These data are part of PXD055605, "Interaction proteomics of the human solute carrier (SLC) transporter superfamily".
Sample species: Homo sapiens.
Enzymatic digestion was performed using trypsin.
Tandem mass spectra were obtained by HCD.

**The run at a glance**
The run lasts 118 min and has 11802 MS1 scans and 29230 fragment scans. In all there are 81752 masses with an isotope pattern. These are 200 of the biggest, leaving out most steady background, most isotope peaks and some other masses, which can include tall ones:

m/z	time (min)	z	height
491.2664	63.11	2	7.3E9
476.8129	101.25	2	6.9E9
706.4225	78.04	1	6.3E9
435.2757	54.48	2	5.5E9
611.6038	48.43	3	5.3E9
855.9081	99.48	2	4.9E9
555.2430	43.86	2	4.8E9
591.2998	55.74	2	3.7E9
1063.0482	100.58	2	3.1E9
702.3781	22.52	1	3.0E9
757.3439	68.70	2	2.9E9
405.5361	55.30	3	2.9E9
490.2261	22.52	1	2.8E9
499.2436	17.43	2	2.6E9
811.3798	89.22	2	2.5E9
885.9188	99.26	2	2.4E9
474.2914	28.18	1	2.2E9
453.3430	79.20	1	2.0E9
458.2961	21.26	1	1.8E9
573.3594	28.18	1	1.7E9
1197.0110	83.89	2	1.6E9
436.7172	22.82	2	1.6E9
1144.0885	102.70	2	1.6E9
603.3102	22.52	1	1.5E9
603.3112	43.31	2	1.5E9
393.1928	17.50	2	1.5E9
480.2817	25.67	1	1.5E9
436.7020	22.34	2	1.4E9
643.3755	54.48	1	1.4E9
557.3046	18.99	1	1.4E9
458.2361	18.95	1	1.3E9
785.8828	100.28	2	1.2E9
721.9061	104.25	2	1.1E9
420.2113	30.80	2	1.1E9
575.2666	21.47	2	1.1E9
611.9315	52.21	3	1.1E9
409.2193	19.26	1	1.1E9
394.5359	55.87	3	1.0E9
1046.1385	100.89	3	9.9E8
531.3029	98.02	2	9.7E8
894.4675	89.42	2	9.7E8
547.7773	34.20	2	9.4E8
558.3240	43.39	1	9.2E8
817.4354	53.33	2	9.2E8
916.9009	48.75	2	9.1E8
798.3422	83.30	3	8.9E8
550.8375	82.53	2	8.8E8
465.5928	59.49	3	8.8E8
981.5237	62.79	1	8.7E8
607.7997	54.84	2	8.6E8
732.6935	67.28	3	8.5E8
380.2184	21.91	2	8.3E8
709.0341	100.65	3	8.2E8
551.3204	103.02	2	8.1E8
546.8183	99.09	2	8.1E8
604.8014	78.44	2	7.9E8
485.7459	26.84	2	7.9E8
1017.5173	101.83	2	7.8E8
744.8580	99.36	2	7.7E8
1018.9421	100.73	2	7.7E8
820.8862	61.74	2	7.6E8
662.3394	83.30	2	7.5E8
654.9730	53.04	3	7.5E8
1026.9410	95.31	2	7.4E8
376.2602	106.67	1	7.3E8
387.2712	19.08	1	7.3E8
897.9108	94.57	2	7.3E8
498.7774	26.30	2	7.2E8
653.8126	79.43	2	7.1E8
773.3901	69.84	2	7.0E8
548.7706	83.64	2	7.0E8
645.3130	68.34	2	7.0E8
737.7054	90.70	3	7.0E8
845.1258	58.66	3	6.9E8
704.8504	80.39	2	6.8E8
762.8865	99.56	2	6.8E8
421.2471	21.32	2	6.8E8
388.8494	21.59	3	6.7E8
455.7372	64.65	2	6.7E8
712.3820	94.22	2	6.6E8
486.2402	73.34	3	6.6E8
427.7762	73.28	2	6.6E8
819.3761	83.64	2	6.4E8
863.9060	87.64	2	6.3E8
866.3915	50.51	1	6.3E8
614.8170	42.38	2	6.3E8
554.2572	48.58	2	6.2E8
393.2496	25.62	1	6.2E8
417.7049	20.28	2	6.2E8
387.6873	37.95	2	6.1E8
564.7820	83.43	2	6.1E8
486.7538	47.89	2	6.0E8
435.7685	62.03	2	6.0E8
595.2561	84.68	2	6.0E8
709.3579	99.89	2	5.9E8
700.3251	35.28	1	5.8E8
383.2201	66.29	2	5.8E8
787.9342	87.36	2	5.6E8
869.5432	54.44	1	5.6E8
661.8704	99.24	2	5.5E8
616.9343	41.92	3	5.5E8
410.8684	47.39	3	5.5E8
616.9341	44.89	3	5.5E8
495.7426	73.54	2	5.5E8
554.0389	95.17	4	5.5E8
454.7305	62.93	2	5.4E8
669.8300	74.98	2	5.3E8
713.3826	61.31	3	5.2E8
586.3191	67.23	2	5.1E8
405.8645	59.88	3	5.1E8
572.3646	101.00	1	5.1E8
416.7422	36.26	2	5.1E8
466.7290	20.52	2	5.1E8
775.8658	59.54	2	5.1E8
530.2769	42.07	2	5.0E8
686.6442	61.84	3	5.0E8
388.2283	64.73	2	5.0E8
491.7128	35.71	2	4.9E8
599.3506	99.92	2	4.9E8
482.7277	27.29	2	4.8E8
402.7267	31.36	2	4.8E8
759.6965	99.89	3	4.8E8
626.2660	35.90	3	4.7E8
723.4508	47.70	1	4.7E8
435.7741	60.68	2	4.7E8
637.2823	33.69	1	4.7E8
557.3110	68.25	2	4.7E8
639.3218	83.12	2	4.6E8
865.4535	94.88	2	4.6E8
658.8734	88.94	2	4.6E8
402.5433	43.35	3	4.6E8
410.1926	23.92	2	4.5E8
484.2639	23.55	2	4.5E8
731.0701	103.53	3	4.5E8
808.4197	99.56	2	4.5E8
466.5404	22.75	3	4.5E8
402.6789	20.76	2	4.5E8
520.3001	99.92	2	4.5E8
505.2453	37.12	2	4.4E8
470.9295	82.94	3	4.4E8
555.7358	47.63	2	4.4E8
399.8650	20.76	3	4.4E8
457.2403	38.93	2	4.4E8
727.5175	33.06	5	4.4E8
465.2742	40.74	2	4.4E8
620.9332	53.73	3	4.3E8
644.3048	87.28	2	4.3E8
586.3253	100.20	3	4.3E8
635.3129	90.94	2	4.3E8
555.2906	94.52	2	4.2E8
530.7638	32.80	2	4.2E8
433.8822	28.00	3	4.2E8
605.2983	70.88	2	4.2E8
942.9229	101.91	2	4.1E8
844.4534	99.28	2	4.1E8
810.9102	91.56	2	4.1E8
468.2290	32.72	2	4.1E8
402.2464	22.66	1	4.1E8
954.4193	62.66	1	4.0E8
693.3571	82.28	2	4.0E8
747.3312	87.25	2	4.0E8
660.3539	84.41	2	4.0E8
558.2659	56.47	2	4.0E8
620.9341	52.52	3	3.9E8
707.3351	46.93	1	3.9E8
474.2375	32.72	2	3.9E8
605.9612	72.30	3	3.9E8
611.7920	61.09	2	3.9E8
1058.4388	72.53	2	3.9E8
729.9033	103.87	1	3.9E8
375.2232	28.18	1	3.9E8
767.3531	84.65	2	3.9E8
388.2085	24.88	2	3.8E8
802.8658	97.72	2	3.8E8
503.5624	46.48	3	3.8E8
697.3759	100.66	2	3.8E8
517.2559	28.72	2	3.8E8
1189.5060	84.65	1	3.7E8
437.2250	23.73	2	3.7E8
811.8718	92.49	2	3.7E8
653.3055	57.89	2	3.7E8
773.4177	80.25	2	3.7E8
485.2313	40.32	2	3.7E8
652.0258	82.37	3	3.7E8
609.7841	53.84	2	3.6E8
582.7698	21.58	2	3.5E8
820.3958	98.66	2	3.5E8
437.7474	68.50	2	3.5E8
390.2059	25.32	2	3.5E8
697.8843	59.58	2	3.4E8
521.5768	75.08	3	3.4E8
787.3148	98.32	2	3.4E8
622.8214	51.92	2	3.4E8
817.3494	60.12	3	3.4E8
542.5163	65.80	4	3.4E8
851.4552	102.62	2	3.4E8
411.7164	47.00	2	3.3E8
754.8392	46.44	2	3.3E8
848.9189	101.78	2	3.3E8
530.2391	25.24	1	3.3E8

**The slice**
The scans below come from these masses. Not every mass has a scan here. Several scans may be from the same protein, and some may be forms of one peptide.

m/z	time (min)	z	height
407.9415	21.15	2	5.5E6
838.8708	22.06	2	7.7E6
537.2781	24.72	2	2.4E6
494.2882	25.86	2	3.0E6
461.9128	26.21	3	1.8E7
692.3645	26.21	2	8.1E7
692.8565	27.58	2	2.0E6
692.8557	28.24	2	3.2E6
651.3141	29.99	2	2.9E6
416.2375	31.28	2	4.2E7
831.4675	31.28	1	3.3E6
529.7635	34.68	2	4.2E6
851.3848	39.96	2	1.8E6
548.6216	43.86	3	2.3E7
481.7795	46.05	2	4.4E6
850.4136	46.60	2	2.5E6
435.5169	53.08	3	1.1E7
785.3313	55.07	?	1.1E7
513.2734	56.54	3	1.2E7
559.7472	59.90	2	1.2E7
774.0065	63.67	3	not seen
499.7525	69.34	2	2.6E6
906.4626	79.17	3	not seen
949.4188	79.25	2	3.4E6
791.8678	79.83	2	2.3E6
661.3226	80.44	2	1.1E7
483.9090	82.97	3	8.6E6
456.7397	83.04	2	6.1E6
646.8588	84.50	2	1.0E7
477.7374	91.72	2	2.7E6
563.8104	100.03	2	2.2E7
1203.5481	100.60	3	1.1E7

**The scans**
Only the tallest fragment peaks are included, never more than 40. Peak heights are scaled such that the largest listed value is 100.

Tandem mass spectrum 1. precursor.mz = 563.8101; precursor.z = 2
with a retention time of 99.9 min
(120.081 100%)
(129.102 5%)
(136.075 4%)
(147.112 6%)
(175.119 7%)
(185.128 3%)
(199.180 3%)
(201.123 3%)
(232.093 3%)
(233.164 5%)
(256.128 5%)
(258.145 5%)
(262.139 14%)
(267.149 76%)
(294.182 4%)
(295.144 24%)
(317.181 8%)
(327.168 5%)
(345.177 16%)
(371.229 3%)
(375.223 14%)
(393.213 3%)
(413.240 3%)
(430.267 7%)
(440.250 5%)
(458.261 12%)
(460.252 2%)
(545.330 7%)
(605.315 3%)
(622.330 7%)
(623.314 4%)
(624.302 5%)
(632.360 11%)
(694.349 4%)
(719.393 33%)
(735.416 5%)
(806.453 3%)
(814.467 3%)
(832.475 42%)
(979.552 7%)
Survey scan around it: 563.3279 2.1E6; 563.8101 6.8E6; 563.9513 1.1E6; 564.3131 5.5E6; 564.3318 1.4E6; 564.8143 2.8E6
Ions assigned: 147.112 y1 +K, 262.139 y2 +D, 375.223 y3 +I, 545.330 y5 +GL, 632.360 y6 +S, 719.393 y7 +S, 832.475 y8 +L, 979.552 y9 +F, 295.144 b2 +FF, 129.102 y1-H2O, 814.467 y8-H2O, 267.149 a2, 201.123 int LS, 232.093 int SSG, 258.145 int SGL, 345.177 int LSSG, 371.229 int SGLI, 120.081 imm(F)
Top hit: FFLSSGLIDK (secure, 99%)

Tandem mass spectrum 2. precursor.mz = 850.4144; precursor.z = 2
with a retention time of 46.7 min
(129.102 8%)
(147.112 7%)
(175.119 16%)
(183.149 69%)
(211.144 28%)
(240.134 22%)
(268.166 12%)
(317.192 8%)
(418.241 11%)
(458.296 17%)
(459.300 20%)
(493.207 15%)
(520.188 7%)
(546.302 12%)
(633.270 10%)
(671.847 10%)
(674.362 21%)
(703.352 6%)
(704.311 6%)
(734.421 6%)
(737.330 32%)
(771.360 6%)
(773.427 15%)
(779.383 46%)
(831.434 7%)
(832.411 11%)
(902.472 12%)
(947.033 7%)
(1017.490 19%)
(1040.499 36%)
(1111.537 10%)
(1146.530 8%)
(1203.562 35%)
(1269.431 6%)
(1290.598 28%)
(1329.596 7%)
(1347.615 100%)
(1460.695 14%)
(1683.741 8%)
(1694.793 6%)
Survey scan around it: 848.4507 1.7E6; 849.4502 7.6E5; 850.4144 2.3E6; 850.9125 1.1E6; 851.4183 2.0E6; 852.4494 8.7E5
Ions assigned: 175.119 y1 +R, 317.192 y3 +AA, 418.241 y4 +T, 546.302 y5 +Q, 674.362 y6 +Q, 773.427 y7 +V, 902.472 y8 +E, 1017.490 y9 +D, 1146.530 y10 +E, 1203.562 y11 +G, 1290.598 y12 +S, 1347.615 y13 +G, 1460.695 y14 +I, 779.383 y15(2+) +P, 240.134 b3 +AAP, 1329.596 y13-H2O, 183.149 int PI-CO, 211.144 int PI, 268.166 int PIG
Top hit: AAPIGSGEDEVQQTAAR (secure, 99%)

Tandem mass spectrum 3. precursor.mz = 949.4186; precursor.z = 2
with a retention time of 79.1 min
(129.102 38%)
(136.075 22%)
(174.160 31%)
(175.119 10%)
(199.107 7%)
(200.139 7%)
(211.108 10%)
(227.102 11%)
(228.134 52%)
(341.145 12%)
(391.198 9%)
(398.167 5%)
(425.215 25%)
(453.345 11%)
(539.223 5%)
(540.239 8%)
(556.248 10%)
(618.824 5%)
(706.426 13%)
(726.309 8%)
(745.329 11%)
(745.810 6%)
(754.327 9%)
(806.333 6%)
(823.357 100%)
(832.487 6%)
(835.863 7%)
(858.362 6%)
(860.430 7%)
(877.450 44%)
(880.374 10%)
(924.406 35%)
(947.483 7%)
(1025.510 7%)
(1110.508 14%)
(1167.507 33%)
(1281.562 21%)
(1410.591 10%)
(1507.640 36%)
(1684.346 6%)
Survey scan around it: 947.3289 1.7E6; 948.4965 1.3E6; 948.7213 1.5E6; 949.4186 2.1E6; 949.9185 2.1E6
Ions assigned: 175.119 y1 +R, 425.215 y3 +SY, 540.239 y4 +D, 726.309 y6 +GE, 823.357 y7 +P, 924.406 y8 +T, 1167.507 y10 +GW, 1281.562 y11 +N, 1410.591 y12 +E, 1507.640 y13 +P, 754.327 y13(2+), 835.863 y14(2+) +Y, 228.134 b2 +LN, 391.198 b3 +Y, 806.333 y7-NH3, 745.329 y13-H2O(2+), 745.810 y13-NH3(2+), 211.108 b2-NH3, 200.139 a2, 199.107 int TP, 227.102 int PE, 341.145 int PEN, 398.167 int PENG, 136.075 imm(Y)
Top hit: LNYPENGWTPGEDSYR (secure, 99%)

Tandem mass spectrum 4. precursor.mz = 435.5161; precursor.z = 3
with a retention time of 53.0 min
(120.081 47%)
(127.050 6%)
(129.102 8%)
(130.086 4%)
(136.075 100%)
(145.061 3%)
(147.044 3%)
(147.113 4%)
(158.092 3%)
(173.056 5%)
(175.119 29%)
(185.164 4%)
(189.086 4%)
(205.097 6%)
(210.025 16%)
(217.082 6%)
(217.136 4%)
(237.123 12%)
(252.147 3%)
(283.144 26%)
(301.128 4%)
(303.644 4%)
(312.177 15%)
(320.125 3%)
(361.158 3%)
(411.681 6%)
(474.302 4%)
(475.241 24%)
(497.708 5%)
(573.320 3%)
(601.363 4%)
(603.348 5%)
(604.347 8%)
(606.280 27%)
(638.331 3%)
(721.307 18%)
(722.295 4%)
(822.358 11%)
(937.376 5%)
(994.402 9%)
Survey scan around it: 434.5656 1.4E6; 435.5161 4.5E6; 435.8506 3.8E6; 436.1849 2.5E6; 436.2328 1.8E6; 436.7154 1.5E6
Ions assigned: 175.119 y1 +R, 312.177 y2 +H, 475.241 y3 +Y, 606.280 y4 +M, 303.644 y4(2+), 721.307 y5 +D, 361.158 y5(2+), 822.358 y6 +T, 411.681 y6(2+), 937.376 y7 +D, 994.402 y8 +G, 497.708 y8(2+), 158.092 y1-NH3, 283.144 a2, 145.061 int GD-CO, 173.056 int GD, 189.086 int DT-CO, 205.097 int FG, 217.082 int DT, 301.128 int YH, 320.125 int FGD, 120.081 imm(F), 136.075 imm(Y)
Top hit: YFGDTDMYHR (secure, 99%)

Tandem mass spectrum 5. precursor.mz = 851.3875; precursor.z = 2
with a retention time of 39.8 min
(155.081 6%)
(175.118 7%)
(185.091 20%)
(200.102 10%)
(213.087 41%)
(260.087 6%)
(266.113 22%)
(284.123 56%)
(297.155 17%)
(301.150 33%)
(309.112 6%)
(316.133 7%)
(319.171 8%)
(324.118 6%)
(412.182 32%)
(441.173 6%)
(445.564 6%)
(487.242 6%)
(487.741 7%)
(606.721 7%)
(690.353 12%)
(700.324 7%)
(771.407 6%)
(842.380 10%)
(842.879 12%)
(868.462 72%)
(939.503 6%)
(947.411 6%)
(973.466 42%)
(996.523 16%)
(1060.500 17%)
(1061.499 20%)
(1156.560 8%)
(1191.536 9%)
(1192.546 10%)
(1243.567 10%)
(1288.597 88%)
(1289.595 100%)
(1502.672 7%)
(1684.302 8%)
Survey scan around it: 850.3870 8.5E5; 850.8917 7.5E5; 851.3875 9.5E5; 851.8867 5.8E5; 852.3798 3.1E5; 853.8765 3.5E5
Ions assigned: 175.118 y1 +R, 319.171 y3 +SG, 771.407 y8, 868.462 y9 +P, 939.503 y10 +A, 996.523 y11 +G, 1156.560 y12 +C[+57.0215], 1243.567 y13 +S, 1502.672 y16 +SGD, 200.102 b2 +QA, 441.173 b5-H2O, 842.380 p-H2O(2+), 842.879 p-NH3(2+), 260.087 int SGD
Top hit: QASGDSC[+57.0215]GAPGPANISGR (secure, 99%)

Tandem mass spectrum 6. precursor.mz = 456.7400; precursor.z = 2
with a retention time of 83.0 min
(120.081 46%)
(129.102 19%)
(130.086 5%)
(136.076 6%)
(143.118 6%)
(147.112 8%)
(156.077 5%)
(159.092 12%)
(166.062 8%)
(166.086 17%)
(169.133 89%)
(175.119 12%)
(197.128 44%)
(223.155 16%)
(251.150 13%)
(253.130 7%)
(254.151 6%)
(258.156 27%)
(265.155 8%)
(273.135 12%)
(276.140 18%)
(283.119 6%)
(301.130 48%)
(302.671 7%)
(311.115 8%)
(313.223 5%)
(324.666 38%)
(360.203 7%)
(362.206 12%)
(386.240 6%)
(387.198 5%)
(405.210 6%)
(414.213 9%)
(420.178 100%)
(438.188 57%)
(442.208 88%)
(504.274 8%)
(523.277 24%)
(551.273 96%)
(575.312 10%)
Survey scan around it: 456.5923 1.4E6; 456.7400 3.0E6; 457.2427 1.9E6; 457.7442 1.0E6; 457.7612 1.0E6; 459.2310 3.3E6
Ions assigned: 166.086 y1 +F, 265.155 y2 +V, 362.206 y3 +P, 301.130 b2 +HY, 438.188 b3 +H, 551.273 b4 +I, 276.140 b4(2+), 324.666 b5(2+) +P, 283.119 b2-H2O, 420.178 b3-H2O, 273.135 a2, 523.277 a4, 169.133 int PV-CO, 197.128 int PV, 223.155 int HI-CO, 251.150 int HI, 414.213 int YHI, 120.081 imm(F), 136.076 imm(Y)
Top hit: HYHIPVF (secure, 99%)

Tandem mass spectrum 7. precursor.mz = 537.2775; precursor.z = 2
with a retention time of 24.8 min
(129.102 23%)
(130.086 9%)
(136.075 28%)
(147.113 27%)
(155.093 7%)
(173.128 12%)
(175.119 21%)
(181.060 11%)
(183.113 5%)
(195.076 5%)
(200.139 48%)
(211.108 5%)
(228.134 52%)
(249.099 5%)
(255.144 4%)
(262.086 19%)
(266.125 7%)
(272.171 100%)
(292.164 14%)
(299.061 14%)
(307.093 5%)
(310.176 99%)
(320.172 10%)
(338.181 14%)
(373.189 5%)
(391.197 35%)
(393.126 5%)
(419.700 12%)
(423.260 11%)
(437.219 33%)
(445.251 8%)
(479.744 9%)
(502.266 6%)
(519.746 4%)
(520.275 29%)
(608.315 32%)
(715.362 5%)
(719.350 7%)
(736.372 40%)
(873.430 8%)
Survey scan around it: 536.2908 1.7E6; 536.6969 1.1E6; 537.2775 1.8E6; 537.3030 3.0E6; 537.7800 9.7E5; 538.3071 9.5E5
Ions assigned: 175.119 y1 +R, 445.251 y4 +AAQ, 608.315 y5 +Y, 736.372 y6 +Q, 873.430 y7 +H, 437.219 y7(2+), 338.181 b3 +SLH, 719.350 y6-NH3, 183.113 b2-H2O, 320.172 b3-H2O, 173.128 a2, 136.075 imm(Y)
Top hit: SLHQYAAQR (secure, 99%)

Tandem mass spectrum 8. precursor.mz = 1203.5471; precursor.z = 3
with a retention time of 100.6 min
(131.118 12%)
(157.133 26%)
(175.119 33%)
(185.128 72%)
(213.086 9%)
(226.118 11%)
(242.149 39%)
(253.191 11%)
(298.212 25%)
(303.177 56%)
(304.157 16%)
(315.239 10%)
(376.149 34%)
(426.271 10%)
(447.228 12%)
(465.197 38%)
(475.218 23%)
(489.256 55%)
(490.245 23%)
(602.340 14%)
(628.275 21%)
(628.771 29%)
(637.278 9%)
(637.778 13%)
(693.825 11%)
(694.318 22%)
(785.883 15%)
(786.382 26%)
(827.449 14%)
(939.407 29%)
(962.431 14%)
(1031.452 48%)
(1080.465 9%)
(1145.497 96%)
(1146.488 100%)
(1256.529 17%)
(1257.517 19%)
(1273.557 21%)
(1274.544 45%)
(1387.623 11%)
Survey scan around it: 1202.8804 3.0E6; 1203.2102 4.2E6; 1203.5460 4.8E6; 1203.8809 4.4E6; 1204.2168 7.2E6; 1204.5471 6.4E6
Ions assigned: no ion series assigned
Top hit: not identified

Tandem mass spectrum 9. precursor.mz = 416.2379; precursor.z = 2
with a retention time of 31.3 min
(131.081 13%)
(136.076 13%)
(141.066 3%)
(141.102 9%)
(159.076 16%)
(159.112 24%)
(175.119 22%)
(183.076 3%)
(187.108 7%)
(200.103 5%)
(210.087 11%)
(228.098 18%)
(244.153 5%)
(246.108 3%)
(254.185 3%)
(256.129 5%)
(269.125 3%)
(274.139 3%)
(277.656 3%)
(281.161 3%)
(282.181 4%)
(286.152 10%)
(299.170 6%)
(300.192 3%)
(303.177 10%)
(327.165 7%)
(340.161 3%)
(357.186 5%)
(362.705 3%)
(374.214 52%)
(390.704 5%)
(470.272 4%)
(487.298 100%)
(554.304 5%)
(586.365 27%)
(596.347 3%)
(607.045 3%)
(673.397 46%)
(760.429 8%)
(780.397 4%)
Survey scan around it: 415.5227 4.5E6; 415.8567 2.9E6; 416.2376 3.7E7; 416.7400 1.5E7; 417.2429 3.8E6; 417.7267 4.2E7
Ions assigned: 175.119 y1 +R, 303.177 y2 +Q, 374.214 y3 +A, 487.298 y4 +L, 244.153 y4(2+), 586.365 y5 +V, 673.397 y6 +S, 760.429 y7 +S, 159.076 b2 +AS, 246.108 b3 +S, 286.152 y2-NH3, 357.186 y3-NH3, 470.272 y4-NH3, 141.066 b2-H2O, 228.098 b3-H2O, 327.165 b4-H2O, 131.081 a2, 159.112 int SV-CO, 187.108 int SV, 200.103 int AQ, 256.129 int SSV-H2O, 274.139 int SSV, 282.181 int SVL-H2O, 300.192 int SVL
Top hit: ASSVLAQR (secure, 99%)

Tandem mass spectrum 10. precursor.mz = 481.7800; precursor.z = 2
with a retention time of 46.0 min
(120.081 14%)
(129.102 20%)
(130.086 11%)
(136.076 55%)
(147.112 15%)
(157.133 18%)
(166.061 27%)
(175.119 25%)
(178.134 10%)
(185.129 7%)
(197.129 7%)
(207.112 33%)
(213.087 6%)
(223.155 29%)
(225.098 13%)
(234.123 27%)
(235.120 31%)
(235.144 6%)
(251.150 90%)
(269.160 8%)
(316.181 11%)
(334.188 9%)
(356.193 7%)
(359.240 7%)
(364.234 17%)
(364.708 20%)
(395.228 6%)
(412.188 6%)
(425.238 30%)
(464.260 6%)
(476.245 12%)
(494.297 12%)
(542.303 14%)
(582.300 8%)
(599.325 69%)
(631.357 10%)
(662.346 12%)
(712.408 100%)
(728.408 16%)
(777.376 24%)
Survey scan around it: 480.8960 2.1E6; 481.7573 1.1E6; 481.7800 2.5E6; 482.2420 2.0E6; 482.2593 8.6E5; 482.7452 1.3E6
Ions assigned: 175.119 y1 +R, 542.303 y5, 599.325 y6 +G, 712.408 y7 +L, 425.238 y8(2+) +H, 251.150 b2 +LH, 364.234 b3 +L, 582.300 y6-NH3, 223.155 a2
Top hit: LHLGPNVGR (secure, 99%)

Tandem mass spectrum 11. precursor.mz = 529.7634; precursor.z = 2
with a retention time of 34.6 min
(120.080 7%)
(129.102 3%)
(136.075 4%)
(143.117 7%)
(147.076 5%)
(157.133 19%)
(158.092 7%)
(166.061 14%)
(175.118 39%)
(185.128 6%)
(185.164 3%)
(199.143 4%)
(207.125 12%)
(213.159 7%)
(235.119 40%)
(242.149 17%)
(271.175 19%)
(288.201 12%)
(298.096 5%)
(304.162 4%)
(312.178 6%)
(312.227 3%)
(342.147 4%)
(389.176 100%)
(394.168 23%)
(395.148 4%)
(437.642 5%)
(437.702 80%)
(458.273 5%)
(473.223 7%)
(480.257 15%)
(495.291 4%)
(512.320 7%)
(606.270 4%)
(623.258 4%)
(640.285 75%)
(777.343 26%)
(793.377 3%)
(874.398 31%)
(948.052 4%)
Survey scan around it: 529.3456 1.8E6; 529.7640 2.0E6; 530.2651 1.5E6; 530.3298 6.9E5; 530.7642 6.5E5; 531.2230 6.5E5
Ions assigned: 175.118 y1 +R, 480.257 y4 +SFA, 640.285 y5 +C[+57.0215], 777.343 y6 +H, 389.176 y6(2+), 874.398 y7 +P, 437.702 y7(2+), 473.223 y8(2+) +A, 185.128 b2 +LA, 158.092 y1-NH3, 623.258 y5-NH3, 157.133 a2, 207.125 int PH-CO, 235.119 int PH, 298.096 int HC[+57.0215], 395.148 int PHC[+57.0215], 120.080 imm(F)
Top hit: LAPHC[+57.0215]SFAR (secure, 99%)

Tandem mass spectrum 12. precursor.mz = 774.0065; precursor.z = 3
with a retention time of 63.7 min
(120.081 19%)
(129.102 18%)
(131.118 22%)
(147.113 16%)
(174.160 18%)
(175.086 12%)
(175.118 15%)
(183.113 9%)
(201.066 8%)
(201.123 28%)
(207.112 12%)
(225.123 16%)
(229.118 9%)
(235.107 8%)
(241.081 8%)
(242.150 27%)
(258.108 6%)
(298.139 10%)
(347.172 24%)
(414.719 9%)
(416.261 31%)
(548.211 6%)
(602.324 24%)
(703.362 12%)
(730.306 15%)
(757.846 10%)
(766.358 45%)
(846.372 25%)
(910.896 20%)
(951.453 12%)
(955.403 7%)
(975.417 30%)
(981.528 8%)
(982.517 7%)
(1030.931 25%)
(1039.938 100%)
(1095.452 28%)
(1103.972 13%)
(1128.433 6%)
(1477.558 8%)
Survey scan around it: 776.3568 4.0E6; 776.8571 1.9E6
Ions assigned: 175.118 y1 +R, 416.261 y3 +QL, 602.324 y5 +AD, 951.453 y8 +FSD, 766.358 y13(2+), 846.372 y14(2+) +C[+57.0215], 910.896 y15(2+) +E, 975.417 y16(2+) +E, 1039.938 y17(2+) +E, 1103.972 y18(2+) +Q, 242.150 b2 +IQ, 757.846 y13-NH3(2+), 1030.931 y17-H2O(2+), 1095.452 y18-NH3(2+), 225.123 b2-NH3, 207.112 int FS-CO, 235.107 int FS, 258.108 int QE, 120.081 imm(F)
Top hit: IQEEEC[+57.0215]PPRDDFSDADQLR (secure, 99%)

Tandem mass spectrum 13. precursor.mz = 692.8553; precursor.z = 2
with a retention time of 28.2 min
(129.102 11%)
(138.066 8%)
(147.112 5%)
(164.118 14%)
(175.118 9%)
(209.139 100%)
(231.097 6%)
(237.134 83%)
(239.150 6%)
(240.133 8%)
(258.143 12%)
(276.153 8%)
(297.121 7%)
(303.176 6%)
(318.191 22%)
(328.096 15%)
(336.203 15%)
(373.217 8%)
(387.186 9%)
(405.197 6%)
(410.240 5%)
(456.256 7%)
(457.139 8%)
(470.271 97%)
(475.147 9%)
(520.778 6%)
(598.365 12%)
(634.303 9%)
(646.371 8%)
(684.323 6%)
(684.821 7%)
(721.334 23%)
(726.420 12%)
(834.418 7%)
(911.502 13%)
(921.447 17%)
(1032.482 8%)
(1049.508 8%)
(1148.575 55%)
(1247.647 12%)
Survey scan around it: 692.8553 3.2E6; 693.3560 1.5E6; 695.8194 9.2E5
Ions assigned: 147.112 y1 +K, 276.153 y2 +E, 405.197 y3 +Q[+0.9840], 634.303 y5 +TQ, 721.334 y6 +S, 834.418 y7 +I, 921.447 y8 +S, 1049.508 y9 +Q, 1148.575 y10 +V, 1247.647 y11 +V, 237.134 b2 +HV, 336.203 b3 +V, 129.102 y1-H2O, 258.143 y2-H2O, 387.186 y3-H2O, 1032.482 y9-NH3, 318.191 b3-H2O, 646.371 b6-H2O, 209.139 a2
Top hit: HVVQSISTQQ[+0.9840]EK (probable, 90%); alternatively HVVQSISTQ[+0.9840]QEK (outside chance, 5%)

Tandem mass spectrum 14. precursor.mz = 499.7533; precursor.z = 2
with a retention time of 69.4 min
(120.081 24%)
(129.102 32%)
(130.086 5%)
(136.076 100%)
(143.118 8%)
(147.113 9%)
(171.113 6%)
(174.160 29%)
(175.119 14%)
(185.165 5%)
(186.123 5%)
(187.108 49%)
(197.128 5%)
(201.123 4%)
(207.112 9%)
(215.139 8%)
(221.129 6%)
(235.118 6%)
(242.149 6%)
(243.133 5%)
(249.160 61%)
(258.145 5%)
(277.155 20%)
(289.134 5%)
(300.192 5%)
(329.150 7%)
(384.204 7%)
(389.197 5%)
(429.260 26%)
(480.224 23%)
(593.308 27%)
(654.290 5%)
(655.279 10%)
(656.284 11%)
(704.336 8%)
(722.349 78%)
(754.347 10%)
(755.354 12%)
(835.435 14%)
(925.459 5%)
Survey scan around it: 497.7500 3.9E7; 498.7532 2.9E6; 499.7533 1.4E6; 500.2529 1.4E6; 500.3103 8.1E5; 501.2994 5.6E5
Ions assigned: 175.119 y1 +R, 480.224 y4 +SSM, 593.308 y5 +I, 722.349 y6 +E, 835.435 y7 +L, 277.155 b2 +YL, 289.134 y2-NH3, 704.336 y6-H2O, 249.160 a2, 201.123 int IS, 215.139 int LE-CO, 243.133 int LE, 136.076 imm(Y)
Top hit: YLEISSMR (secure, 99%)

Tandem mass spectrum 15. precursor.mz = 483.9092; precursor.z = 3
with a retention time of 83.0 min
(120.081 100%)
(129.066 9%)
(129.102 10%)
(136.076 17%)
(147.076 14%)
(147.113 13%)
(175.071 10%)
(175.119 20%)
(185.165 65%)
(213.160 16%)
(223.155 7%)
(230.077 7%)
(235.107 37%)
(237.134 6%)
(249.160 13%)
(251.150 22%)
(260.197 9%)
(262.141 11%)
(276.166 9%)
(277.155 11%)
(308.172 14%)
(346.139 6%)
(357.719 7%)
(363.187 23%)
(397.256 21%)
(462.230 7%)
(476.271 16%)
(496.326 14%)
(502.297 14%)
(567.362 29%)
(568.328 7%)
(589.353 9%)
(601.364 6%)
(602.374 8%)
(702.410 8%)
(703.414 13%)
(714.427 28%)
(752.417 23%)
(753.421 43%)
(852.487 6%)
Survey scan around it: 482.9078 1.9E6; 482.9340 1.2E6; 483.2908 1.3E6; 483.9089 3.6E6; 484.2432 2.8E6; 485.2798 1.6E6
Ions assigned: 147.113 y1 +K, 260.197 y2 +L, 397.256 y3 +H, 496.326 y4 +V, 567.362 y5 +A, 714.427 y6 +F, 357.719 y6(2+), 175.071 b2 +SS, 129.102 y1-H2O, 147.076 a2, 308.172 int AVH, 120.081 imm(F)
Top hit: SSQNDGFFAVHLK (secure, 99%)

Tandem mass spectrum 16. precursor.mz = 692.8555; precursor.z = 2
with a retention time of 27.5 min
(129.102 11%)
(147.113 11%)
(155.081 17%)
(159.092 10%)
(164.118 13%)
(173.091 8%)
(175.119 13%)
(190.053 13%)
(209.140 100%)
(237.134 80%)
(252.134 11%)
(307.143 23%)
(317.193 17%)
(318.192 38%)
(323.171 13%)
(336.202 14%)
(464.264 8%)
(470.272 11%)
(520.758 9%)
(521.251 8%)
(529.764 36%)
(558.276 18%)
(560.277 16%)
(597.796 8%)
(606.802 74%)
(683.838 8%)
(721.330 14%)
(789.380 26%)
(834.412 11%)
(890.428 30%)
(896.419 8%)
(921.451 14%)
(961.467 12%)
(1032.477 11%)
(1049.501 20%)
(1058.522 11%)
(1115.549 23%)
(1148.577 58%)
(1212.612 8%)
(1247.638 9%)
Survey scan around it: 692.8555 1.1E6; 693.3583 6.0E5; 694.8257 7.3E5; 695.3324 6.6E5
Same precursor as scan 13. A modification may sit on another residue here, which would move the fragments between the two sites. The peaks in common include that scan's b3, y1, y6, y7, y8, y9, y10 and y11.
Ions assigned: 147.113 y1 +K, 721.330 y6, 834.412 y7 +I, 921.451 y8 +S, 1049.501 y9 +Q, 1148.577 y10 +V, 1247.638 y11 +V, 237.134 b2 +HV, 336.202 b3 +V, 464.264 b4 +Q, 129.102 y1-H2O, 1032.477 y9-NH3, 318.192 b3-H2O, 209.140 a2, 683.838 p-H2O(2+)
Top hit: HVVQSISTQ[+0.9840]QEK (uncertain, 60%); alternatively HVVQSISTQQ[+0.9840]EK (outside chance, 35%)

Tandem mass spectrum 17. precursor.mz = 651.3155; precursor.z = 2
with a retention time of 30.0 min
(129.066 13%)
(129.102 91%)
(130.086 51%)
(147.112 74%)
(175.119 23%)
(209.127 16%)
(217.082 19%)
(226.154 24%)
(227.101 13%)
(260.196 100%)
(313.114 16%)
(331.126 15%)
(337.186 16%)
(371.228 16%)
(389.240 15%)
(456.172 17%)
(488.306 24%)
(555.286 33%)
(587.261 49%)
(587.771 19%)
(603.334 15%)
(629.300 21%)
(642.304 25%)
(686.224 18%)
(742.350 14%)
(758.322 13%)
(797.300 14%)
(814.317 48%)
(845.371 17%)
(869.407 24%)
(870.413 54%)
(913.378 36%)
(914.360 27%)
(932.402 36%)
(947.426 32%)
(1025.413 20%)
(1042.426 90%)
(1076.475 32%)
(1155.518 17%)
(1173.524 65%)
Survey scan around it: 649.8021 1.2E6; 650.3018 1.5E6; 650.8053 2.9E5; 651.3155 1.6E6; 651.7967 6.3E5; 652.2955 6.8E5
Ions assigned: 147.112 y1 +K, 260.196 y2 +I, 389.240 y3 +E, 488.306 y4 +V, 603.334 y5 +D, 947.426 y8 +NDD, 1076.475 y9 +E, 1173.524 y10 +P, 587.261 y10(2+), 226.154 b2 +KP, 814.317 b7, 913.378 b8 +V, 1042.426 b9 +E, 1155.518 b10 +I, 129.102 y1-H2O, 130.086 y1-NH3, 371.228 y3-H2O, 209.127 b2-NH3, 337.186 b3-H2O, 797.300 b7-NH3, 1025.413 b9-NH3, 642.304 p-H2O(2+), 227.101 int PE, 456.172 int PEND, 686.224 int PENDDD
Top hit: KPENDDDVEIK (secure, 99%)

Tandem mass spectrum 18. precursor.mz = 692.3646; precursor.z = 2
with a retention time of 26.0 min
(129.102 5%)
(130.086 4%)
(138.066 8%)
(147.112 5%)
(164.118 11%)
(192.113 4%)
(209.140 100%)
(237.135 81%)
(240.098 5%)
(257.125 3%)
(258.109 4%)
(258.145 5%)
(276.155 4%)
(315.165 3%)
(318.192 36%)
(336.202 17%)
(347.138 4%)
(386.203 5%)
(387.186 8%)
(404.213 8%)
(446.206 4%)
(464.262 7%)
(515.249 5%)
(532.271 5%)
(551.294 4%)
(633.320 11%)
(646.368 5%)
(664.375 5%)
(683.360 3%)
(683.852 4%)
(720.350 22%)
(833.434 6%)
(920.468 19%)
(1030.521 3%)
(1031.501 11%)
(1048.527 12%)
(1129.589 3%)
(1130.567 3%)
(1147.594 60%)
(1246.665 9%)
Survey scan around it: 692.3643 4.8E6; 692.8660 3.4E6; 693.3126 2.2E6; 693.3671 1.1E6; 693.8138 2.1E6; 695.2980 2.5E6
Against scan 13, this peptide measures about 0.98 Da lighter. The peaks in common include scan 13's b2, b3, y1 and y2. Shifted by that mass: that scan's y3 to 404.213, y5 to 633.320, y6 to 720.350, y7 to 833.434, y8 to 920.468.
Ions assigned: 147.112 y1 +K, 276.155 y2 +E, 404.213 y3 +Q, 532.271 y4 +Q, 633.320 y5 +T, 720.350 y6 +S, 833.434 y7 +I, 920.468 y8 +S, 1048.527 y9 +Q, 1147.594 y10 +V, 1246.665 y11 +V, 237.135 b2 +HV, 336.202 b3 +V, 464.262 b4 +Q, 551.294 b5 +S, 664.375 b6 +I, 129.102 y1-H2O, 130.086 y1-NH3, 258.145 y2-H2O, 386.203 y3-H2O, 387.186 y3-NH3, 515.249 y4-NH3, 1030.521 y9-H2O, 1031.501 y9-NH3, 1129.589 y10-H2O, 1130.567 y10-NH3, 318.192 b3-H2O, 646.368 b6-H2O, 209.140 a2, 683.360 p-H2O(2+), 683.852 p-NH3(2+), 240.098 int QE-H2O, 257.125 int QQ, 258.109 int QE, 315.165 int VQS
Top hit: HVVQSISTQQEK (secure, 99%)

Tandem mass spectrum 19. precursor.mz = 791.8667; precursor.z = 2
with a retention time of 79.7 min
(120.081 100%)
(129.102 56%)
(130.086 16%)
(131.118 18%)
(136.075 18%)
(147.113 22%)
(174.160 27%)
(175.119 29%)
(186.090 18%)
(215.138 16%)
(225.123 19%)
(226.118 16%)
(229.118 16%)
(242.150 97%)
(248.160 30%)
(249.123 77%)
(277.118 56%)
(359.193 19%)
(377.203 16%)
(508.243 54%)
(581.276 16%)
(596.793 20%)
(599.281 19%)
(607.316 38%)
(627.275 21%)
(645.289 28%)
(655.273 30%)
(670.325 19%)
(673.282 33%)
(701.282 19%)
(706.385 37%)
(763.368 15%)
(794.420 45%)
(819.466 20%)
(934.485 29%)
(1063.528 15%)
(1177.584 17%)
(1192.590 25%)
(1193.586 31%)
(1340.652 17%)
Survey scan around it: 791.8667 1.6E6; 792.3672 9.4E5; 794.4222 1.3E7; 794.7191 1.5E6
Ions assigned: 147.113 y1 +K, 248.160 y2 +T, 377.203 y3 +E, 508.243 y4 +M, 607.316 y5 +V, 706.385 y6 +V, 819.466 y7 +I, 934.485 y8 +D, 1063.528 y9 +E, 1177.584 y10 +N, 277.118 b2 +FE, 129.102 y1-H2O, 130.086 y1-NH3, 359.193 y3-H2O, 645.289 y11-NH3(2+), 249.123 a2, 229.118 int DI, 120.081 imm(F)
Top hit: FEENEDIVVMETK (secure, 99%)

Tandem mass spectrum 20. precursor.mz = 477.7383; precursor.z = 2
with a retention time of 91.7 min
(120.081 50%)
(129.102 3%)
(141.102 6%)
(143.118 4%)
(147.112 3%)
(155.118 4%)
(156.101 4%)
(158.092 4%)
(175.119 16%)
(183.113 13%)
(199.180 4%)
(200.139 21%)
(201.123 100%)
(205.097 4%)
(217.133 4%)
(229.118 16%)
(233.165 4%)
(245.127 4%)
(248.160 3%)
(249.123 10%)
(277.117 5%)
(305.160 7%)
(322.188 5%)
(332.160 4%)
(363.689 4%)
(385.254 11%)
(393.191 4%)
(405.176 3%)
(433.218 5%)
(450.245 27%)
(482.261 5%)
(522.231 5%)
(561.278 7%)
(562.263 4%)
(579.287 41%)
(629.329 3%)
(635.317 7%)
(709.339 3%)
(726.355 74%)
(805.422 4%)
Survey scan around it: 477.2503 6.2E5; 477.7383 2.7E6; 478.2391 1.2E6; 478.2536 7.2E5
Ions assigned: 175.119 y1 +R, 322.188 y2 +F, 450.245 y3 +Q, 579.287 y4 +E, 726.355 y5 +F, 229.118 b2 +DL, 158.092 y1-NH3, 305.160 y2-NH3, 433.218 y3-NH3, 561.278 y4-H2O, 562.263 y4-NH3, 201.123 a2, 249.123 int FE-CO, 277.117 int FE, 405.176 int FEQ, 120.081 imm(F)
Top hit: DLFEQFR (secure, 99%)

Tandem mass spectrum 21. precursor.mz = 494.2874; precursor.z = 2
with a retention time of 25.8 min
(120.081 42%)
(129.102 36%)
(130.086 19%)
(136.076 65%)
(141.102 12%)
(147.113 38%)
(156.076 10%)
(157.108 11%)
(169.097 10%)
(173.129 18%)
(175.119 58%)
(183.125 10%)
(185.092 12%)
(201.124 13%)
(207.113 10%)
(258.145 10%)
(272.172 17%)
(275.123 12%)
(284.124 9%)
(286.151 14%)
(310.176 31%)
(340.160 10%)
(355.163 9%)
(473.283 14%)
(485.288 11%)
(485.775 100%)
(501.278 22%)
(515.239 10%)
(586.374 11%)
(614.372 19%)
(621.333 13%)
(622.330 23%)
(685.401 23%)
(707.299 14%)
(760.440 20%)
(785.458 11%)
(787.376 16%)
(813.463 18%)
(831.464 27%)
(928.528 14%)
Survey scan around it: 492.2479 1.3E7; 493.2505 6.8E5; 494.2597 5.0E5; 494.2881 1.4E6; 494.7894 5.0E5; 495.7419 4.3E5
Compared with scan 9, the neutral mass is about 156.10 Da heavier. Shared peaks include scan 9's y1, y5 and y7.
Ions assigned: 175.119 y1 +R, 586.374 y5, 760.440 y7 +SS, 831.464 y8 +A, 501.278 b5, 614.372 b6 +L, 685.401 b7 +A, 813.463 b8 +Q, 157.108 y1-H2O, 286.151 y2-NH3, 473.283 a5, 485.288 p-H2O(2+), 485.775 p-NH3(2+)
Top hit: RASSVLAQR (secure, 99%)

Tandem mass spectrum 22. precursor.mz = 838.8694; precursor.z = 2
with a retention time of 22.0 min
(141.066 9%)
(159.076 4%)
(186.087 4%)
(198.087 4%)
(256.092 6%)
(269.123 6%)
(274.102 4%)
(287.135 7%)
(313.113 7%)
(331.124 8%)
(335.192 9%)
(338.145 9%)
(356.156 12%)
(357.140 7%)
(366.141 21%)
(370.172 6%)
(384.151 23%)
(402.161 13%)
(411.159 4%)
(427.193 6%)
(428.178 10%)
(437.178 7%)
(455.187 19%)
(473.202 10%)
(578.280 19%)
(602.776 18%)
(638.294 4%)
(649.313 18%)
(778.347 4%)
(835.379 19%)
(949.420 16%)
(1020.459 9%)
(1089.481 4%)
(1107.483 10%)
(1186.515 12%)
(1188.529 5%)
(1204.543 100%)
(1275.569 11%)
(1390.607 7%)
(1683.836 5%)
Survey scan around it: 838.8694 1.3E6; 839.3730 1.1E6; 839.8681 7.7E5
Ions assigned: 335.192 y3 +STK, 578.280 y6 +GGE, 649.313 y7 +A, 835.379 y9 +GE, 949.420 y10 +N, 1020.459 y11 +A, 1107.483 y12 +S, 1204.543 y13 +P, 602.776 y13(2+), 1275.569 y14 +A, 638.294 y14(2+), 1390.607 y15 +D, 186.087 b3 +AGG, 287.135 b4 +T, 402.161 b5 +D, 473.202 b6 +A, 1089.481 y12-H2O, 269.123 b4-H2O, 384.151 b5-H2O, 455.187 b6-H2O, 141.066 int GT-H2O, 159.076 int GT, 256.092 int GTD-H2O, 274.102 int GTD, 331.124 int GGTD, 370.172 int PSAN, 427.193 int PSANG
Top hit: AGGTDAPSANGEAGGESTK (secure, 99%)

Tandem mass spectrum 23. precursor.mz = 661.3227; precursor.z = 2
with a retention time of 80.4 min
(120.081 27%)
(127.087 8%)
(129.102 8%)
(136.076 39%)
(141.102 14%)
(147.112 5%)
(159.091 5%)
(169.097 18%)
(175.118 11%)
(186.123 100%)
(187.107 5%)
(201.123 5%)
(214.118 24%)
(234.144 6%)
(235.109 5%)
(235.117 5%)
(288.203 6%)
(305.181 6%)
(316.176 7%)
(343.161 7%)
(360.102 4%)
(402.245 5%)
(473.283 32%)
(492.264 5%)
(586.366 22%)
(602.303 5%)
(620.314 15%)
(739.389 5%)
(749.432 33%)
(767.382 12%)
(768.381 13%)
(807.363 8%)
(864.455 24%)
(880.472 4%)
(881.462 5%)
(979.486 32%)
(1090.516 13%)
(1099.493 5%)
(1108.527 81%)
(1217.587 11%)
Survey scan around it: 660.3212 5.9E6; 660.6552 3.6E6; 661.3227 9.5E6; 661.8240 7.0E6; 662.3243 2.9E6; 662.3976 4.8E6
Ions assigned: 175.118 y1 +R, 288.203 y2 +L, 402.245 y3 +N, 473.283 y4 +A, 586.366 y5 +I, 749.432 y6 +Y, 864.455 y7 +D, 979.486 y8 +D, 1108.527 y9 +E, 214.118 b2 +NV, 343.161 b3 +E, 1090.516 y9-H2O, 186.123 a2, 360.102 int EDD, 136.076 imm(Y)
Top hit: NVEDDYIANLR (secure, 99%)
Apparently also in the isolation window: HPVTGQFLYQDSNWASK (3+, m/z 659.99): 147.112 y1, 234.144 y2, 235.117 b2, 305.181 y3, 620.314 b6, 767.382 b7, 807.363 y7, 880.472 b8

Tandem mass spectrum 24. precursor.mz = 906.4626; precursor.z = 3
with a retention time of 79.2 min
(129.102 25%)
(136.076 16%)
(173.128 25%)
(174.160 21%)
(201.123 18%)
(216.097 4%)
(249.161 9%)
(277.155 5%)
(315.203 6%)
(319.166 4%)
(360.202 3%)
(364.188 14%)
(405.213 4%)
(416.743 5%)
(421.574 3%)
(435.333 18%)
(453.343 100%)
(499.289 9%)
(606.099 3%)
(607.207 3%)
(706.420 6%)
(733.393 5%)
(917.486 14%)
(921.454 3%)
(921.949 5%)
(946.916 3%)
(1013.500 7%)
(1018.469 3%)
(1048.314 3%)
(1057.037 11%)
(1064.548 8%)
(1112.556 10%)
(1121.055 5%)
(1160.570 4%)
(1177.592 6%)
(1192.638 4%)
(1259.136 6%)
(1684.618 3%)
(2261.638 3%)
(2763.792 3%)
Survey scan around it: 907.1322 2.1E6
Ions assigned: 315.203 y3 +PAK, 499.289 y5 +PS, 733.393 y7 +PH, 917.486 y9 +PS, 1064.548 y10 +F, 1192.638 y11 +K, 921.454 y18(2+), 1013.500 y20(2+) +AL, 1057.037 y21(2+) +S, 1121.055 y22(2+) +Q, 1177.592 y23(2+) +L, 1259.136 y24(2+) +Y, 201.123 b2 +TV, 364.188 b3 +Y, 129.102 y1-H2O, 1112.556 y22-NH3(2+), 173.128 a2, 216.097 int QS, 249.161 int YL-CO, 277.155 int YL, 405.213 int YLQ, 136.076 imm(Y), 921.949 y18(2+)+i
Top hit: TVYLQSALSSSTSAEKFPSPHPSPAK (probable, 90%)

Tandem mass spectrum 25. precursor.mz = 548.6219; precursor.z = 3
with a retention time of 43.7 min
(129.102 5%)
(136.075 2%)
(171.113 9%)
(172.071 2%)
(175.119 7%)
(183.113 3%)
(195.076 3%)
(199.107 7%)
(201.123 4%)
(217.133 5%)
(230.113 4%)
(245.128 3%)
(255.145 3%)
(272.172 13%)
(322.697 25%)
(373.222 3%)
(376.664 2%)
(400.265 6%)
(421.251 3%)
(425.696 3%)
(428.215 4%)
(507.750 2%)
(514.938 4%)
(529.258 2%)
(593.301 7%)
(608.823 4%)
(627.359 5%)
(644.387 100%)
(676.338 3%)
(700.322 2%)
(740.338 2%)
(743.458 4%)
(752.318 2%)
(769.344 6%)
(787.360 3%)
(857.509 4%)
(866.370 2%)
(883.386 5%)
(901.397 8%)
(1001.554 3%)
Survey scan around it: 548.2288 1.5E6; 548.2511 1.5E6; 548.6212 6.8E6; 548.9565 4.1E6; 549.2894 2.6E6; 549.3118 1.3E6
Ions assigned: 175.119 y1 +R, 272.172 y2 +P, 400.265 y3 +K, 644.387 y5 +PF, 322.697 y5(2+), 743.458 y6 +V, 857.509 y7 +N, 1001.554 y9 +GS, 608.823 y11(2+) +TN, 514.938 y14(3+) +PTQ, 199.107 b2 +TP, 428.215 b4 +TQ, 529.258 b5 +T, 700.322 b7 +NG, 787.360 b8 +S, 901.397 b9 +N, 255.145 y2-NH3, 627.359 y5-NH3, 769.344 b8-H2O, 883.386 b9-H2O, 171.113 a2, 172.071 int NG, 217.133 int PF-CO, 230.113 int TQ, 245.128 int PF, 373.222 int PFK
Top hit: TPTQTNGSNVPFKPR (secure, 99%)

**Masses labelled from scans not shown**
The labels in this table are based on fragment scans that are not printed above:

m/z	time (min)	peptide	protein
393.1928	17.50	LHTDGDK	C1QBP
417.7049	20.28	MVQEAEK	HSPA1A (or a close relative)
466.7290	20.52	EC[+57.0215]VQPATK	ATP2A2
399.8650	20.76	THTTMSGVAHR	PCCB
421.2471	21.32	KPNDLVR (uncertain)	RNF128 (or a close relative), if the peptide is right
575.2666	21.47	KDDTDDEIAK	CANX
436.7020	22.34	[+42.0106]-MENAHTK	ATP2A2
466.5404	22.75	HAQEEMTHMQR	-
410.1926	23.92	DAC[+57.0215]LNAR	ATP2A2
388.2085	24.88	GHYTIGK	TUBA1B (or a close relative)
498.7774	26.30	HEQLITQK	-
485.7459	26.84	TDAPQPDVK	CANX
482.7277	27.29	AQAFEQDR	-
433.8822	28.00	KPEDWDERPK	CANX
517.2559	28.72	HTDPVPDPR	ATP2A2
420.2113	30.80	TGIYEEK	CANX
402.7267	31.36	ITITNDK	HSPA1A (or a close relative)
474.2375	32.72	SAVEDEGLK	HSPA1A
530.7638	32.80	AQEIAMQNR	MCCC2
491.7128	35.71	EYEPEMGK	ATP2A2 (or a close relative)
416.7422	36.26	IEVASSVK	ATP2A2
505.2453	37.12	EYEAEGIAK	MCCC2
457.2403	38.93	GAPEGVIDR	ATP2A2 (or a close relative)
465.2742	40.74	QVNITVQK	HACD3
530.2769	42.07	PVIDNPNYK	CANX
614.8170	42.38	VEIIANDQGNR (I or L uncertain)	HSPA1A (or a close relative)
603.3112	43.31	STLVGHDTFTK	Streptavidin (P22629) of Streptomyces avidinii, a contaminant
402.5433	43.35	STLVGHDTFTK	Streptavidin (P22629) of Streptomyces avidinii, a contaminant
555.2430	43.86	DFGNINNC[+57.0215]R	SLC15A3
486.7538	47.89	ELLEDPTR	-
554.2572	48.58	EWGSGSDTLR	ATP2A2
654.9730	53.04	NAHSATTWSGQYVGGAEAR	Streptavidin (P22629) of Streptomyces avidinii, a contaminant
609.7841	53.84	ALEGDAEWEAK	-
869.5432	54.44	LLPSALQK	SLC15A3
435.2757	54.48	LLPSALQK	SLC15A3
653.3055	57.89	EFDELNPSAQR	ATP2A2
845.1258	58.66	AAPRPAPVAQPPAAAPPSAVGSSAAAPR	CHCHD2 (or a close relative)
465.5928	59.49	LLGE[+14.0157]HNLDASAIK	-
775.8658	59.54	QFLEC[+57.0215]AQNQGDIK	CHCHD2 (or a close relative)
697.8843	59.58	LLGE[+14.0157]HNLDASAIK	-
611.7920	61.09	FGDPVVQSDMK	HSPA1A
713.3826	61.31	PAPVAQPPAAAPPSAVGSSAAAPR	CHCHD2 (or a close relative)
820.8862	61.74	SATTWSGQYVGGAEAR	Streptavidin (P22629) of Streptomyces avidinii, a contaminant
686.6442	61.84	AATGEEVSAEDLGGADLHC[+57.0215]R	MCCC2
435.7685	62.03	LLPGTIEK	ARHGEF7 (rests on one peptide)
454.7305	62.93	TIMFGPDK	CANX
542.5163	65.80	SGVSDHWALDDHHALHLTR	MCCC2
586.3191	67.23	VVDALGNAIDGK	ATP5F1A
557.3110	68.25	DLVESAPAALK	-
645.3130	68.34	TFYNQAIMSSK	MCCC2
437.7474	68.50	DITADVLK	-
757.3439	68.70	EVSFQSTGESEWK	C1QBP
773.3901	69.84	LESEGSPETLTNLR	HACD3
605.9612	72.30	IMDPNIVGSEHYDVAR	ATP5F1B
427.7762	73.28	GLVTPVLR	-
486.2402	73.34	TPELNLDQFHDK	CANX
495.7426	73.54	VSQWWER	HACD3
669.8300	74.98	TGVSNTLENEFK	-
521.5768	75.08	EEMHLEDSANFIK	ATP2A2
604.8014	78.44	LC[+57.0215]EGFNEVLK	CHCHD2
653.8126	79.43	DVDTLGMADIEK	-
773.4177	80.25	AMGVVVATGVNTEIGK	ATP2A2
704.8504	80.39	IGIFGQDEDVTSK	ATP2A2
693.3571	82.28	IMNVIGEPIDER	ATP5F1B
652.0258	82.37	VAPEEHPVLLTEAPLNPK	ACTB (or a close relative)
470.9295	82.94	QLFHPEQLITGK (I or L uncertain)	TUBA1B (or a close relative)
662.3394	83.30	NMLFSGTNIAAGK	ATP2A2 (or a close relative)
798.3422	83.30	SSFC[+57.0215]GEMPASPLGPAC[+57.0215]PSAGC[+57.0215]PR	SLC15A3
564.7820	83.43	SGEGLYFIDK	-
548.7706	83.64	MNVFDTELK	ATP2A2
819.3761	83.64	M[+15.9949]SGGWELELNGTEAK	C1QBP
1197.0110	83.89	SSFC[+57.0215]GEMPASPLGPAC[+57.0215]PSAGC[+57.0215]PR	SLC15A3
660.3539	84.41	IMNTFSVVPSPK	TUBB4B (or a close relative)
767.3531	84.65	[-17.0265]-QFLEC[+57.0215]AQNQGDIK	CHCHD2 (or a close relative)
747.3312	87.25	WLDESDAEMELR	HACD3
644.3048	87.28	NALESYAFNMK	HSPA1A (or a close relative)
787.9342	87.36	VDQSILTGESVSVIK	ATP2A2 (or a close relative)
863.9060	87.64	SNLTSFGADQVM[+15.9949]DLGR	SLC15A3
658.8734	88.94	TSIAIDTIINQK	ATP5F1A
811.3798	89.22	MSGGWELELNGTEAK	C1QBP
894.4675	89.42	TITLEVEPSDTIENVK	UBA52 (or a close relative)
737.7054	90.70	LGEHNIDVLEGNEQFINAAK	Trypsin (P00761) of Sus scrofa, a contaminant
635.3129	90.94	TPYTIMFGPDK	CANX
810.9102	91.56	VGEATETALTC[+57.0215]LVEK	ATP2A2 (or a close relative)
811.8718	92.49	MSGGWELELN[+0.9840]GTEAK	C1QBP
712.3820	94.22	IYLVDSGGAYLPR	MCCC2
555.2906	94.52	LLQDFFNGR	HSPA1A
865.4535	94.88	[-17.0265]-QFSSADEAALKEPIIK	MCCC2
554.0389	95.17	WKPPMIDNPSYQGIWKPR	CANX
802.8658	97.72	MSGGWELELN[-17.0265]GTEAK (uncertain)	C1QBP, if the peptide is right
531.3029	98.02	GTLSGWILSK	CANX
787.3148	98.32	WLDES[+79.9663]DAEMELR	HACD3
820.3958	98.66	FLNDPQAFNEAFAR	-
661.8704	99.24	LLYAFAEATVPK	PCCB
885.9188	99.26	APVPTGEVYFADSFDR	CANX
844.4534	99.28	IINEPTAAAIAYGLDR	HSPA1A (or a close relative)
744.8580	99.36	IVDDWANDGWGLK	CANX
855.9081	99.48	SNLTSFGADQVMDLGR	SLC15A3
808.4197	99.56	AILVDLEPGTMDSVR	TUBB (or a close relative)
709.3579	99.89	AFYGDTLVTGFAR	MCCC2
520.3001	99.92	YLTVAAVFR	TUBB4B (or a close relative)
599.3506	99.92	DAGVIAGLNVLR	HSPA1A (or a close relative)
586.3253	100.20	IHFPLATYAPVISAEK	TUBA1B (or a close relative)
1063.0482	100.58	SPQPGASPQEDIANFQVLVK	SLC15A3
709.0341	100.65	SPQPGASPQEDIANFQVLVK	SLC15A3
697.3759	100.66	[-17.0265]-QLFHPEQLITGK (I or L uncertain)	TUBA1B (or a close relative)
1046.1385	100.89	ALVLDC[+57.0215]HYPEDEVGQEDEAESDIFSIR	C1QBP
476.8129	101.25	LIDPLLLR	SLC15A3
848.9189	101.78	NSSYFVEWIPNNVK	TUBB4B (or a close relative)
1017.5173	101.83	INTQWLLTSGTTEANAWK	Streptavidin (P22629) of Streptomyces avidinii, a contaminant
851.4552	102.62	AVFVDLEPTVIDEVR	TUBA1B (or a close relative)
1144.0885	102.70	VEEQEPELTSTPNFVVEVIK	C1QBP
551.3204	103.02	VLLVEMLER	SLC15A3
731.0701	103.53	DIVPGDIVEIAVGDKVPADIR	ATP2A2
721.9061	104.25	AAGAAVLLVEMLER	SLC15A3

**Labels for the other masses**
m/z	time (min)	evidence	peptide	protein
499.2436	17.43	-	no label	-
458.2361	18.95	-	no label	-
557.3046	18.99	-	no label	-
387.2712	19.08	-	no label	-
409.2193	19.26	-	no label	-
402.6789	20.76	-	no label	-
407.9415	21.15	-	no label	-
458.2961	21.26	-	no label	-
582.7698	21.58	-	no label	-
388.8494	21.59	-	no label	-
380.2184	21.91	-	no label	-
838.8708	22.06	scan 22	AGGTDAPSANGEAGGESTK	DNAJB12
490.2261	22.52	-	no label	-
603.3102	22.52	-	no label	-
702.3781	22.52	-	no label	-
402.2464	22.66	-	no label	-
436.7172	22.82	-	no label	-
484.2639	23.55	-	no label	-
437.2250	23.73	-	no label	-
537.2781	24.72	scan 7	SLHQYAAQR	DYM
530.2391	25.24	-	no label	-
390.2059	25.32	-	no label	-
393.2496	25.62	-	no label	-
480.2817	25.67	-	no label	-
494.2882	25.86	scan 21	RASSVLAQR	EI24
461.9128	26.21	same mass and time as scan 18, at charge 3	HVVQSISTQQEK	ATP5PB
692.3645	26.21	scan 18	HVVQSISTQQEK	ATP5PB
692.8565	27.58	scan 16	HVVQSISTQ[+0.9840]QEK (site uncertain)	ATP5PB
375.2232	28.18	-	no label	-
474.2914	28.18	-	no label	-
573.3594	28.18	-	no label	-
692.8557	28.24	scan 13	HVVQSISTQQ[+0.9840]EK (site uncertain)	ATP5PB
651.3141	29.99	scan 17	KPENDDDVEIK	SLC39A6
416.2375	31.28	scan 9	ASSVLAQR	EI24
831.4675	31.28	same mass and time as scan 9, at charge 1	ASSVLAQR	EI24
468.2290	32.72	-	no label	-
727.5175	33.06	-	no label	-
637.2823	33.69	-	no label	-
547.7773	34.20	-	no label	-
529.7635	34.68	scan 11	LAPHC[+57.0215]SFAR	TMEM161A
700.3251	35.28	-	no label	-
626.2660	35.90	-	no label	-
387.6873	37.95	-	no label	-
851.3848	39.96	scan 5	QASGDSC[+57.0215]GAPGPANISGR	SPPL3
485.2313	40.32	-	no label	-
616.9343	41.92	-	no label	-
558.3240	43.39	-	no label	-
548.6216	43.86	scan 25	TPTQTNGSNVPFKPR	GTF2I
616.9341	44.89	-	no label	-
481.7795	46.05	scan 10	LHLGPNVGR	SPPL3
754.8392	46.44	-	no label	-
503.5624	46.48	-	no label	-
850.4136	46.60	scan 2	AAPIGSGEDEVQQTAAR	TMEM161A
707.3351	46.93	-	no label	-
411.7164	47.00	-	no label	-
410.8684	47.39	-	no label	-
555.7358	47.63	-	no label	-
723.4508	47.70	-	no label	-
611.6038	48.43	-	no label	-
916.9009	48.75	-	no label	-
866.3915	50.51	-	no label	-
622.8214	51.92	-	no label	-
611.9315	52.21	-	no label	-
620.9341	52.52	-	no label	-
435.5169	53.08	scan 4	YFGDTDMYHR	DNAJB12
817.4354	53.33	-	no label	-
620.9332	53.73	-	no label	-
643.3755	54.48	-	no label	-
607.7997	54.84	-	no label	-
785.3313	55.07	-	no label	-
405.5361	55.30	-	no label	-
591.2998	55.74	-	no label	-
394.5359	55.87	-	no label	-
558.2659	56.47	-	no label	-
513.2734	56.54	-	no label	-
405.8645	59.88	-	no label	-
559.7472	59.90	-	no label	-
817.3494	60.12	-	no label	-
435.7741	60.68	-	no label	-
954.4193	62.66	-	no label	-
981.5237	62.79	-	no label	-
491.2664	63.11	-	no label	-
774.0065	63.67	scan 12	IQEEEC[+57.0215]PPRDDFSDADQLR	NDFIP2
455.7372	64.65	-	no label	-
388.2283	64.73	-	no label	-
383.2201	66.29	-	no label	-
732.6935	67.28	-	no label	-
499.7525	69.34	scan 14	YLEISSMR	GTF2I (or a close relative)
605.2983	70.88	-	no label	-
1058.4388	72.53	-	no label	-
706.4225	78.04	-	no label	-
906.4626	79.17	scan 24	TVYLQSALSSSTSAEKFPSPHPSPAK	EI24
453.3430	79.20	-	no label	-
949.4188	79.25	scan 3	LNYPENGWTPGEDSYR	NRP1
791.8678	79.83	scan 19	FEENEDIVVMETK	ITPR3
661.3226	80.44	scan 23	NVEDDYIANLR	DNAJB12
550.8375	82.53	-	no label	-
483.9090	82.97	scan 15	SSQNDGFFAVHLK	MYO1B
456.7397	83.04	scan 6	HYHIPVF	OTULINL
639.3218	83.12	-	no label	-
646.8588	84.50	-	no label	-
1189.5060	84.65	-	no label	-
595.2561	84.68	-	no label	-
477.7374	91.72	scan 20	DLFEQFR	DYM
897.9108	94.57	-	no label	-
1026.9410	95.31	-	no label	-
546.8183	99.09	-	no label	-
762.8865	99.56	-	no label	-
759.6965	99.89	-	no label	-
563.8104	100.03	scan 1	FFLSSGLIDK	TMEM43
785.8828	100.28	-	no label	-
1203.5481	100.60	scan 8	no label	-
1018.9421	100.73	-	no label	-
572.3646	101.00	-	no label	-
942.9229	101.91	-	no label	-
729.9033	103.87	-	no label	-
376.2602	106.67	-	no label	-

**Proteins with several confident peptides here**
- Scans 2 and 11: 2 peptides of Transmembrane protein 161A (TMEM161A, Q9NX61). These scans cover residues 21-29 and 417-433 of its 479 residues.
- Scans 4, 22 and 23: 3 peptides of DnaJ homolog subfamily B member 12 (DNAJB12, Q9NXW2). These scans cover residues 74-92, 316-326 and 345-354 of its 375 residues.
- Scans 5 and 10: 2 peptides of Signal peptide peptidase-like 3 (SPPL3, Q8TCT6). These scans cover residues 235-243 and 291-308 of its 384 residues.
- Scans 7 and 20: 2 peptides of Dymeclin (DYM, Q7RTS9). These scans cover residues 476-484 and 562-568 of its 669 residues.
- Scans 9, 21 and 24: 3 peptides of Etoposide-induced protein 2.4 homolog (EI24, O14681). These scans cover residues 44-52 and 308-333 of its 340 residues.
- Scans 14 and 25: 2 peptides of General transcription factor II-I (GTF2I, P78347). These scans cover residues 703-717 and 920-927 of its 998 residues. 1 of the peptides could also come from a close relative.